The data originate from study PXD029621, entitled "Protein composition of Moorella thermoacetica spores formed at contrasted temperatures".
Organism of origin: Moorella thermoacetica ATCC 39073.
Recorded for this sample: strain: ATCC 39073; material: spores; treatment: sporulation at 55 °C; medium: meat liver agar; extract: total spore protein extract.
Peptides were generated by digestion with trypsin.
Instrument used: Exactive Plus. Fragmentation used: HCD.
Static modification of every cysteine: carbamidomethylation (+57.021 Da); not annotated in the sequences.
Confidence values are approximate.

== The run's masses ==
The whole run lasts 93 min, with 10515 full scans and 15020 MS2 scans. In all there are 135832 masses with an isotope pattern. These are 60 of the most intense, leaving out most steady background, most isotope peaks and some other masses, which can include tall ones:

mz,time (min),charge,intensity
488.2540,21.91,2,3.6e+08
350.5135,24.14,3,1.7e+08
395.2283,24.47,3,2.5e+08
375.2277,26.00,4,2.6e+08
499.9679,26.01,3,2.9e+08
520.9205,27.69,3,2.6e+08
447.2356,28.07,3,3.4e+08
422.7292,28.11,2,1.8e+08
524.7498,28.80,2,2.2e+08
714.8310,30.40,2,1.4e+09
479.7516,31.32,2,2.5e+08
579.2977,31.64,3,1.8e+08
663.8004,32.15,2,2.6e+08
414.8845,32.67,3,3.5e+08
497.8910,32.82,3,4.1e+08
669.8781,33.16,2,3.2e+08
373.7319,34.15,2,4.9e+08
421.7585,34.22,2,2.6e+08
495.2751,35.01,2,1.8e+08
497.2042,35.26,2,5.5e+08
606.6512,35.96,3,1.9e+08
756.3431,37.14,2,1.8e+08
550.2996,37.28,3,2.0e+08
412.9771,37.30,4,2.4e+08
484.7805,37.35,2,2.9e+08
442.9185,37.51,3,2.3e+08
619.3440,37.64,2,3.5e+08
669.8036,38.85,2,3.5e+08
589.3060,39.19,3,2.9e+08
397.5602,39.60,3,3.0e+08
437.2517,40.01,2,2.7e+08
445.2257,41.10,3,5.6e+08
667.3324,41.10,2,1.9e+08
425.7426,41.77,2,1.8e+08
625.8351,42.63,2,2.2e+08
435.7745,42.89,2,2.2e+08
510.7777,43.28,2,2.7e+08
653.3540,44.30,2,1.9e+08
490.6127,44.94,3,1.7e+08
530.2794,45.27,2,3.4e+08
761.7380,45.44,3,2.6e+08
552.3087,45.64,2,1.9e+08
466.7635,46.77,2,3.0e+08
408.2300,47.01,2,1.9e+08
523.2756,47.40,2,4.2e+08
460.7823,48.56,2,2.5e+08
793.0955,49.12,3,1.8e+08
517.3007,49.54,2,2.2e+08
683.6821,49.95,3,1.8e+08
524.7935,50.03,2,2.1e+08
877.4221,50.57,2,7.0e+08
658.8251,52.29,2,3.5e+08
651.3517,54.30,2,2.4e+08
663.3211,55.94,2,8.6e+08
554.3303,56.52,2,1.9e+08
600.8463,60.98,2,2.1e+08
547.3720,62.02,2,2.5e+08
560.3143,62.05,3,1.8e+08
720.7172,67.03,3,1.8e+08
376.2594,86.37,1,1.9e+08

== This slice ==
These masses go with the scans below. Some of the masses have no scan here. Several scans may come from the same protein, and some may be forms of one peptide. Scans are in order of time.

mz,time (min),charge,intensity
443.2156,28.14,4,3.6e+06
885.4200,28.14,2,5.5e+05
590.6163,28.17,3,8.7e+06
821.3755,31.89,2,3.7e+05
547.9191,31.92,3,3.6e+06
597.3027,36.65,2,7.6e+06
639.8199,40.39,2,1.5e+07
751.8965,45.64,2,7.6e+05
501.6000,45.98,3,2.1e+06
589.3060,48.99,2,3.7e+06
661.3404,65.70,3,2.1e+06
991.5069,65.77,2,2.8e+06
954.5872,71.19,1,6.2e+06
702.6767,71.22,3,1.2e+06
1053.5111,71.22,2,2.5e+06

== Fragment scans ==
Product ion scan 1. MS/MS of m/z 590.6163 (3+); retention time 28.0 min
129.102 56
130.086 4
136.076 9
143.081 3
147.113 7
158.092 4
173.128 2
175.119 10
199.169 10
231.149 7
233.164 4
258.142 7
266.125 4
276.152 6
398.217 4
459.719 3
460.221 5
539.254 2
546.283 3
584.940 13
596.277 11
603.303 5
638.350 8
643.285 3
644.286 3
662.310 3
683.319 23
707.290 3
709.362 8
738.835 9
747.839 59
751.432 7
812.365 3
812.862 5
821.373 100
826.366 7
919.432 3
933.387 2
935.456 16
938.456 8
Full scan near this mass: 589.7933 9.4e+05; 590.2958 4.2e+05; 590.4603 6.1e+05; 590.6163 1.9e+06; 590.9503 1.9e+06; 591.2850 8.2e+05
Assignment: KFECNRPELGGSYGR
Estimated confidence: 99%
Other possibilities: none
Protein: Ferredoxin hydrogenase (Moth_1883, Q2RHA6)
Annotation: 136.076 (Imm-Y); 158.092 (y1-NH3+); 175.119 (y1+); 459.719 (y9-NH3++); 539.254 (y5+); 546.283 (y10++); 584.940 (p-NH3+++); 596.277 (y6+); 603.303 (y11++); 683.319 (y12++); 709.362 (y7+); 738.835 (y13-H2O++); 747.839 (y13++); 812.365 (y14-H2O++); 812.862 (y14-NH3++); 821.373 (y14++); 935.456 (y9+)

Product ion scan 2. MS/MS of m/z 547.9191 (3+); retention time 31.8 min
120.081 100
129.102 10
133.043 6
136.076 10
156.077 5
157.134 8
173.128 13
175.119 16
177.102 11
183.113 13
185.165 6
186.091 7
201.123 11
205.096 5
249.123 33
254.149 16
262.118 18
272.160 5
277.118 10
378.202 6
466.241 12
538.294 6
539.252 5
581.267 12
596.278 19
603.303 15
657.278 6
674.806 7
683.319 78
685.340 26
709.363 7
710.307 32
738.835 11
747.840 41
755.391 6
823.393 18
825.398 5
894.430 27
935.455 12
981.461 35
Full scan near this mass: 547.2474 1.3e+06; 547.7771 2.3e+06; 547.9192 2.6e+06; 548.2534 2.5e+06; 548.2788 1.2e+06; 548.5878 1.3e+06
Compared with scan 1, this peptide measures about 128.09 Da lighter. The peaks in common include scan 1's y1+, y5+, y6+, y7+, y9+, y11++, y12++ and y13++.
Assignment: FECNRPELGGSYGR
Estimated confidence: 99%
Other possibilities: none
Protein: Ferredoxin hydrogenase (Moth_1883, Q2RHA6)
Annotation: 120.081 (Imm-F); 133.043 (Imm-C(cam)); 136.076 (Imm-Y); 175.119 (y1+); 249.123 (a2+); 277.118 (b2+); 539.252 (y5+); 596.278 (y6+); 603.303 (y11++); 674.806 (y12-NH3++); 683.319 (y12++); 709.363 (y7+); 738.835 (y13-H2O++); 747.840 (y13++); 935.455 (y9+)
Another precursor seems to contribute: ISAIEDQYR, charge 2, m/z 547.78; its peaks: 201.123 (b2+); 272.160 (b3+); 466.241 (y3+); 581.267 (y4+); 710.307 (y5+); 823.393 (y6+); 894.430 (y7+); 981.461 (y8+)

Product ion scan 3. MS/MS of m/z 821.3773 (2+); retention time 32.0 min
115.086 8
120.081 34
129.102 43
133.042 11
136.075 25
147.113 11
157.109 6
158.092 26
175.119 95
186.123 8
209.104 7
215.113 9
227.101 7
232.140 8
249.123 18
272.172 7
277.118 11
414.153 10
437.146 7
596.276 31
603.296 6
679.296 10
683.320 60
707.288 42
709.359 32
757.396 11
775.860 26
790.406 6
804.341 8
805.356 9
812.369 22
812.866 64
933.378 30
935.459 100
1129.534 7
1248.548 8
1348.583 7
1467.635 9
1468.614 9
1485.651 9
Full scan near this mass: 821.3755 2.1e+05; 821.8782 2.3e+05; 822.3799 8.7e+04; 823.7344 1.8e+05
Same neutral mass as scan 2, at another charge and at about the same time. Recurring here: scan 2's b2+, y1+, y6+, y7+, y9+, y11++ and y12++.
Assignment: FECNRPELGGSYGR
Estimated confidence: 99%
Other possibilities: none
Protein: Ferredoxin hydrogenase (Moth_1883, Q2RHA6)
Annotation: 120.081 (Imm-F); 133.042 (Imm-C(cam)); 136.075 (Imm-Y); 157.109 (y1-H2O+); 158.092 (y1-NH3+); 175.119 (y1+); 215.113 (y2-NH3+); 227.101 (internal-PE); 232.140 (y2+); 249.123 (a2+); 277.118 (b2+); 437.146 (b3+); 596.276 (y6+); 603.296 (y11++); 679.296 (a5+); 683.320 (y12++); 707.288 (b5+); 709.359 (y7+); 804.341 (b6+); 812.369 (p-H2O++); 812.866 (p-NH3++); 933.378 (b7+); 935.459 (y9+); 1348.583 (y12-NH3+); 1467.635 (b13+)

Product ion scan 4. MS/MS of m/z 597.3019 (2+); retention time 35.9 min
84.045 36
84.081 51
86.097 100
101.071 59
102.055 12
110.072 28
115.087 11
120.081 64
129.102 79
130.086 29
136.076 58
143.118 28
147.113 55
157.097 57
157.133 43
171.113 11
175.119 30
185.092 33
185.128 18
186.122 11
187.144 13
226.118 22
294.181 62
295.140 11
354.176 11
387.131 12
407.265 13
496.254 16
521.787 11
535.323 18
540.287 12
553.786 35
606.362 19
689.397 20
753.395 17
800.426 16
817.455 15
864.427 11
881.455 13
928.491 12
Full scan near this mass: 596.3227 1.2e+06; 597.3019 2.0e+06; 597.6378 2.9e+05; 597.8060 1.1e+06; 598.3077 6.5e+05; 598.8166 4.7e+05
Assignment: SPQQM[Oxidation]AGAIFK
Estimated confidence: 99%
Other possibilities: none
Protein: Ferredoxin hydrogenase (Moth_1883, Q2RHA6)
Annotation: 84.045 (Imm-Q-NH3); 84.081 (Imm-K-NH3); 86.097 (Imm-L/I); 101.071 (Imm-Q); 120.081 (Imm-F); 129.102 (y1-H2O+); 130.086 (y1-NH3+); 147.113 (y1+); 157.097 (a2+); 157.133 (internal-AI-CO); 185.092 (b2+); 185.128 (internal-AI); 226.118 (internal-PQ); 294.181 (y2+); 295.140 (b3-H2O+); 354.176 (internal-PQQ); 407.265 (y3+); 521.787 (y10-CH4SO++); 535.323 (y5+); 553.786 (y10++); 606.362 (y6+); 689.397 (y7-CH4SO+); 753.395 (y7+); 817.455 (y8-CH4SO+); 864.427 (y8-NH3+); 881.455 (y8+)

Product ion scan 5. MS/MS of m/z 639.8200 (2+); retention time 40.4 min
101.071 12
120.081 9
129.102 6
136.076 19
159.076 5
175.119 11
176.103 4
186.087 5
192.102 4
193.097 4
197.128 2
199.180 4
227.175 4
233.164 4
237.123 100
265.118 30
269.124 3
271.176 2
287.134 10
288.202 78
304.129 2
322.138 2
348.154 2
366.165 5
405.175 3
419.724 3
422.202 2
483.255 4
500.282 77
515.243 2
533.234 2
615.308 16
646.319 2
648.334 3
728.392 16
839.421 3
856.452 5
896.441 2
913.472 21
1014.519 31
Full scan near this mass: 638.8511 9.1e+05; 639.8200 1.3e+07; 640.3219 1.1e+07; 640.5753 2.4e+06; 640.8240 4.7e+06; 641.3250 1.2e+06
Assignment: TYTGQLDPDLR
Estimated confidence: 99%
Other possibilities: none
Protein: Ferredoxin hydrogenase (Moth_1883, Q2RHA6)
Annotation: 101.071 (Imm-Q); 136.076 (Imm-Y); 159.076 (internal-TG); 175.119 (y1+); 186.087 (internal-GQ); 237.123 (a2+); 265.118 (b2+); 269.124 (internal-TGQ-H2O); 271.176 (y2-NH3+); 287.134 (internal-TGQ); 288.202 (y2+); 304.129 (internal-YTG-H2O); 322.138 (internal-YTG); 348.154 (b3-H2O+); 366.165 (b3+); 405.175 (b4-H2O+); 419.724 (y7-H2O++); 483.255 (y4-NH3+); 500.282 (y4+); 533.234 (b5-H2O+); 615.308 (y5+); 646.319 (b6-H2O+); 728.392 (y6+); 839.421 (y7-NH3+); 856.452 (y7+); 896.441 (y8-NH3+); 913.472 (y8+); 1014.519 (y9+)

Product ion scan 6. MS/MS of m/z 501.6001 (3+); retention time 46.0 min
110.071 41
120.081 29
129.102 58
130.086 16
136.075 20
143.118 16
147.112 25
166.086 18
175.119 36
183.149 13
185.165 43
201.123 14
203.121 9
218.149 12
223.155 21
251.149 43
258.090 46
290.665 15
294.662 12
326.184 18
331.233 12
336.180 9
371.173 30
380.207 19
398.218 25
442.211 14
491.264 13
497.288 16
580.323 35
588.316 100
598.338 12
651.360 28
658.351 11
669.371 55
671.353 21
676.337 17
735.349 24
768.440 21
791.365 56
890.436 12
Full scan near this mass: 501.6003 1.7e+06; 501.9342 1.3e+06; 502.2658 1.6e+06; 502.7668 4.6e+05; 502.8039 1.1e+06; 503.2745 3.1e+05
Assignment: HLFVTAVM[Oxidation]PCIAK
Estimated confidence: 99%
Other possibilities: none
Protein: Ferredoxin hydrogenase (Moth_1883, Q2RHA6)
Annotation: 110.071 (Imm-H); 120.081 (Imm-F); 129.102 (y1-H2O+); 130.086 (y1-NH3+); 147.112 (y1+); 201.123 (y2-NH3+); 218.149 (y2+); 223.155 (a2+); 251.149 (b2+); 258.090 (internal-PC); 290.665 (b5-H2O++); 294.662 (y5++); 326.184 (b6-H2O++); 331.233 (y3+); 371.173 (internal-PCI); 380.207 (b3-H2O+); 398.218 (b3+); 442.211 (internal-PCIA); 491.264 (y4+); 497.288 (b4+); 580.323 (b5-H2O+); 588.316 (y5+); 598.338 (b5+); 651.360 (b6-H2O+); 669.371 (b6+); 671.353 (y6-CH4SO+); 735.349 (y6+); 768.440 (b7+)

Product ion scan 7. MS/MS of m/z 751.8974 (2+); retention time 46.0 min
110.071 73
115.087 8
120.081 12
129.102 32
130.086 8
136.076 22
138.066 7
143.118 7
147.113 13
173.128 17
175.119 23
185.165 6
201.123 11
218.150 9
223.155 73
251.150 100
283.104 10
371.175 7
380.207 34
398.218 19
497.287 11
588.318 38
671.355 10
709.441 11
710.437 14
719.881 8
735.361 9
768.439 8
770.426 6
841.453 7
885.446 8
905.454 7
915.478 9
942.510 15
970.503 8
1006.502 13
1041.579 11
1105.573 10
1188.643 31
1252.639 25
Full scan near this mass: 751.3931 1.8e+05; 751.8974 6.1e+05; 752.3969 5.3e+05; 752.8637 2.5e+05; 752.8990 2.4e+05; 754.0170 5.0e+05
Same neutral mass as scan 6, at another charge and at about the same time. Shared peaks include that scan's b2+, b3+, b4+, b7+, y1+, y2+ and y5+.
Assignment: HLFVTAVM[Oxidation]PCIAK
Estimated confidence: 99%
Other possibilities: none
Protein: Ferredoxin hydrogenase (Moth_1883, Q2RHA6)
Annotation: 110.071 (Imm-H); 120.081 (Imm-F); 129.102 (y1-H2O+); 130.086 (y1-NH3+); 147.113 (y1+); 201.123 (y2-NH3+); 218.150 (y2+); 223.155 (a2+); 251.150 (b2+); 371.175 (internal-PCI); 380.207 (b3-H2O+); 398.218 (b3+); 497.287 (b4+); 588.318 (y5+); 671.355 (y6-CH4SO+); 768.439 (b7+); 770.426 (y7-CH4SO+); 841.453 (y8-CH4SO+); 905.454 (y8+); 915.478 (b8+); 942.510 (y9-CH4SO+); 1006.502 (y9+); 1041.579 (y10-CH4SO+); 1105.573 (y10+); 1188.643 (y11-CH4SO+); 1252.639 (y11+)

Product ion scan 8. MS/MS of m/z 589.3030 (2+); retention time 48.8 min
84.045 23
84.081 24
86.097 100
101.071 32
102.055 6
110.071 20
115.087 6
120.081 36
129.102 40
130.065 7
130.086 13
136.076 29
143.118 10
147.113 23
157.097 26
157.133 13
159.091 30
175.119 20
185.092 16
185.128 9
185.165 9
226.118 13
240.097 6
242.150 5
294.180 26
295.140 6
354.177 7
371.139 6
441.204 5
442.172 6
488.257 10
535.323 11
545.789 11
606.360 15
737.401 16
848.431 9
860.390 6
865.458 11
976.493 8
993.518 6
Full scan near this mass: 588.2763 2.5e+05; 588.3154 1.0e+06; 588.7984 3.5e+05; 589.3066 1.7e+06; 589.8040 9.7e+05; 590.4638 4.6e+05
Against scan 4, this peptide measures about 16.00 Da lighter. The peaks in common include that scan's b2+, y1+, y2+, y5+ and y6+. Shifted by that mass, divided by the ion's charge: that scan's y7+ to 737.401, y8+ to 865.458, y10++ to 545.789.
Assignment: SPQQMAGAIFK
Estimated confidence: 99%
Other possibilities: none
Protein: Ferredoxin hydrogenase (Moth_1883, Q2RHA6)
Annotation: 84.045 (Imm-Q-NH3); 84.081 (Imm-K-NH3); 86.097 (Imm-L/I); 101.071 (Imm-Q); 120.081 (Imm-F); 129.102 (y1-H2O+); 130.086 (y1-NH3+); 147.113 (y1+); 157.097 (a2+); 157.133 (internal-AI-CO); 185.092 (b2+); 185.128 (internal-AI); 226.118 (internal-PQ); 242.150 (internal-GAI); 294.180 (y2+); 295.140 (b3-H2O+); 354.177 (internal-PQQ); 441.204 (b4+); 535.323 (y5+); 545.789 (y10++); 606.360 (y6+); 737.401 (y7+); 848.431 (y8-NH3+); 865.458 (y8+); 976.493 (y9-NH3+); 993.518 (y9+)

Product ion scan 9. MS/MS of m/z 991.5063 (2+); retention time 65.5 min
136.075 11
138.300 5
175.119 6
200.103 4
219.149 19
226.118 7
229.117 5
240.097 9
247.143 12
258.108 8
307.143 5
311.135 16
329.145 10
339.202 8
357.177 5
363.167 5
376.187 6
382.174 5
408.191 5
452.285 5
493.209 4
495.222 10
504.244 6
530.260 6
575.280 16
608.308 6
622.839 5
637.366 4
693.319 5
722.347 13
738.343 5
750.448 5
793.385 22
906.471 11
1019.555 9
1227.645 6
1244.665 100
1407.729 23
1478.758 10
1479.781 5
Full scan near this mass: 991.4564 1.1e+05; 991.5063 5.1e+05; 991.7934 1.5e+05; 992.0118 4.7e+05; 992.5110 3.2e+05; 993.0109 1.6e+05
Assignment: FVEQAYPQLIANLSTCK
Estimated confidence: 99%
Other possibilities: none
Protein: Ferredoxin hydrogenase (Moth_1883, Q2RHA6)
Annotation: 136.075 (Imm-Y); 200.103 (internal-QA); 219.149 (a2+); 226.118 (internal-PQ); 229.117 (internal-VE); 240.097 (internal-EQ-H2O); 247.143 (b2+); 258.108 (internal-EQ); 307.143 (y2+); 311.135 (internal-EQA-H2O); 329.145 (internal-EQA); 339.202 (internal-PQL); 357.177 (internal-VEQ); 363.167 (internal-QAY); 376.187 (b3+); 408.191 (y3+); 452.285 (internal-PQLI); 495.222 (y4+); 504.244 (b4+); 575.280 (b5+); 608.308 (y5+); 622.839 (y11++); 637.366 (internal-PQLIAN); 722.347 (y6+); 738.343 (b6+); 793.385 (y7+); 906.471 (y8+); 1019.555 (y9+); 1227.645 (y11-NH3+); 1244.665 (y11+); 1407.729 (y12+); 1478.758 (y13+)

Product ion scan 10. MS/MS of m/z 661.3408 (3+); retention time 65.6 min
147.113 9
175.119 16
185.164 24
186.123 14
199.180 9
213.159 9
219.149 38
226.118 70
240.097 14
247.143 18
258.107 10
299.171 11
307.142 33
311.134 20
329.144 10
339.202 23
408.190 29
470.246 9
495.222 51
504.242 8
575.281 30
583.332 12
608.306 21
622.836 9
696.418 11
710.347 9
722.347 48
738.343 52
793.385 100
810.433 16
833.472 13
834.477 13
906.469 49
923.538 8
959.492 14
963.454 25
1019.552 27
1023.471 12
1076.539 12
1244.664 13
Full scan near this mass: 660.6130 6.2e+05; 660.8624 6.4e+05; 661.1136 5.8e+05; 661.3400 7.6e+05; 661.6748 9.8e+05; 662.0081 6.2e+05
The same neutral mass as scan 9, in a different charge state and at about the same time. The peaks in common include scan 9's y4+, y5+, y6+, y7+, y8+, y9+, y11+ and y11++.
Assignment: FVEQAYPQLIANLSTCK
Estimated confidence: 99%
Other possibilities: none
Protein: Ferredoxin hydrogenase (Moth_1883, Q2RHA6)
Annotation: 147.113 (y1+); 219.149 (a2+); 226.118 (internal-PQ); 240.097 (internal-EQ-H2O); 247.143 (b2+); 258.107 (internal-EQ); 299.171 (internal-IAN); 307.142 (y2+); 311.134 (internal-EQA-H2O); 329.144 (internal-EQA); 339.202 (internal-PQL); 408.190 (y3+); 495.222 (y4+); 504.242 (b4+); 575.281 (b5+); 608.306 (y5+); 622.836 (y11++); 710.347 (a6+); 722.347 (y6+); 738.343 (b6+); 793.385 (y7+); 906.469 (y8+); 963.454 (b8+); 1019.552 (y9+); 1076.539 (b9+); 1244.664 (y11+)

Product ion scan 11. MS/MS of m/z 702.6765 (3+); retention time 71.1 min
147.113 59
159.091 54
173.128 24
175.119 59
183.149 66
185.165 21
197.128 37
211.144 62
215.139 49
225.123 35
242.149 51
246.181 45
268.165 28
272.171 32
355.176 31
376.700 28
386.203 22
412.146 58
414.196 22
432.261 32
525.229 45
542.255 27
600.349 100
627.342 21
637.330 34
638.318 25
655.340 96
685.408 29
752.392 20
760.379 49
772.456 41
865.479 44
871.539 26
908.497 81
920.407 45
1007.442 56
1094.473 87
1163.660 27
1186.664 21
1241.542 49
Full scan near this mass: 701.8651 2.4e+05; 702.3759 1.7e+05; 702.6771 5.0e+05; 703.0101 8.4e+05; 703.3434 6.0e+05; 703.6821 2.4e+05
Assignment: LQGDGALPLFSSCCPAWVK
Estimated confidence: 99%
Other possibilities: none
Protein: Ferredoxin hydrogenase (Moth_1883, Q2RHA6)
Annotation: 147.113 (y1+); 159.091 (Imm-W); 183.149 (internal-LP-CO); 211.144 (internal-LP); 225.123 (b2-NH3+); 242.149 (b2+); 246.181 (y2+); 355.176 (internal-PAW); 386.203 (a4+); 414.196 (b4+); 432.261 (y3+); 525.229 (b6-NH3+); 542.255 (b6+); 600.349 (y5+); 627.342 (a7+); 637.330 (b7-H2O+); 638.318 (b7-NH3+); 655.340 (b7+); 752.392 (b8+); 760.379 (y6+); 865.479 (b9+); 920.407 (y7+); 1007.442 (y8+); 1094.473 (y9+); 1241.542 (y10+)

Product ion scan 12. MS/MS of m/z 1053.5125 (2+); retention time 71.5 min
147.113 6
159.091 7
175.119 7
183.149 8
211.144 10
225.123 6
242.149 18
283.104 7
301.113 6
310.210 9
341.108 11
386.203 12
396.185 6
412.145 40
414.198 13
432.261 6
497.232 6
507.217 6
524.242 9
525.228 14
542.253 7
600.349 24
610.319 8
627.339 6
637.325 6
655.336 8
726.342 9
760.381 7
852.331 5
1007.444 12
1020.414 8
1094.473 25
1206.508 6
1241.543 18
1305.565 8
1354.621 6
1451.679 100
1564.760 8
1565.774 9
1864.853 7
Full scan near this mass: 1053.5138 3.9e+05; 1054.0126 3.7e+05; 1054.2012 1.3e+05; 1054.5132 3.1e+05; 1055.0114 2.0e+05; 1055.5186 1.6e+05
The same neutral mass as scan 11, in a different charge state and at about the same time. The peaks in common include that scan's b7+, y1+, y3+, y5+, y6+, y8+, y9+ and y10+.
Assignment: LQGDGALPLFSSCCPAWVK
Estimated confidence: 99%
Other possibilities: none
Protein: Ferredoxin hydrogenase (Moth_1883, Q2RHA6)
Annotation: 147.113 (y1+); 159.091 (Imm-W); 183.149 (internal-LP-CO); 211.144 (internal-LP); 225.123 (b2-NH3+); 242.149 (b2+); 301.113 (internal-QGD); 386.203 (a4+); 396.185 (b4-H2O+); 414.198 (b4+); 432.261 (y3+); 524.242 (b6-H2O+); 525.228 (b6-NH3+); 542.253 (b6+); 600.349 (y5+); 637.325 (b7-H2O+); 655.336 (b7+); 726.342 (y12++); 760.381 (y6+); 1007.444 (y8+); 1094.473 (y9+); 1241.543 (y10+); 1354.621 (y11+); 1451.679 (y12+); 1564.760 (y13+); 1565.774 (y13+ 13C); 1864.853 (y17+)

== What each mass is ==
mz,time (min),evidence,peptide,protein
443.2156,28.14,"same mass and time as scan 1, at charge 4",KFECNRPELGGSYGR,Ferredoxin hydrogenase (Q2RHA6)
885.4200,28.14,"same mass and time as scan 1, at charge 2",KFECNRPELGGSYGR,Ferredoxin hydrogenase (Q2RHA6)
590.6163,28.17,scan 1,KFECNRPELGGSYGR,Ferredoxin hydrogenase (Q2RHA6)
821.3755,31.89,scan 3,FECNRPELGGSYGR,Ferredoxin hydrogenase (Q2RHA6)
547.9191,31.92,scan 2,FECNRPELGGSYGR,Ferredoxin hydrogenase (Q2RHA6)
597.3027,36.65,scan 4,SPQQM[Oxidation]AGAIFK,Ferredoxin hydrogenase (Q2RHA6)
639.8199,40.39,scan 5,TYTGQLDPDLR,Ferredoxin hydrogenase (Q2RHA6)
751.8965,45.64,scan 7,HLFVTAVM[Oxidation]PCIAK,Ferredoxin hydrogenase (Q2RHA6)
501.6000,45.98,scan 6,HLFVTAVM[Oxidation]PCIAK,Ferredoxin hydrogenase (Q2RHA6)
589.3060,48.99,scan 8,SPQQMAGAIFK,Ferredoxin hydrogenase (Q2RHA6)
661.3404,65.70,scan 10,FVEQAYPQLIANLSTCK,Ferredoxin hydrogenase (Q2RHA6)
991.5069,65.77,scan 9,FVEQAYPQLIANLSTCK,Ferredoxin hydrogenase (Q2RHA6)
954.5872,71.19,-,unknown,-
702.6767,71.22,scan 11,LQGDGALPLFSSCCPAWVK,Ferredoxin hydrogenase (Q2RHA6)
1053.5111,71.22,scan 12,LQGDGALPLFSSCCPAWVK,Ferredoxin hydrogenase (Q2RHA6)

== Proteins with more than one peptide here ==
- Scans 1, 2, 3, 4, 5, 6, 7, 8, 9, 10, 11 and 12: 7 peptides of Ferredoxin hydrogenase (Moth_1883, Q2RHA6). These scans cover residues 166-223 and 226-253 of its 460 residues.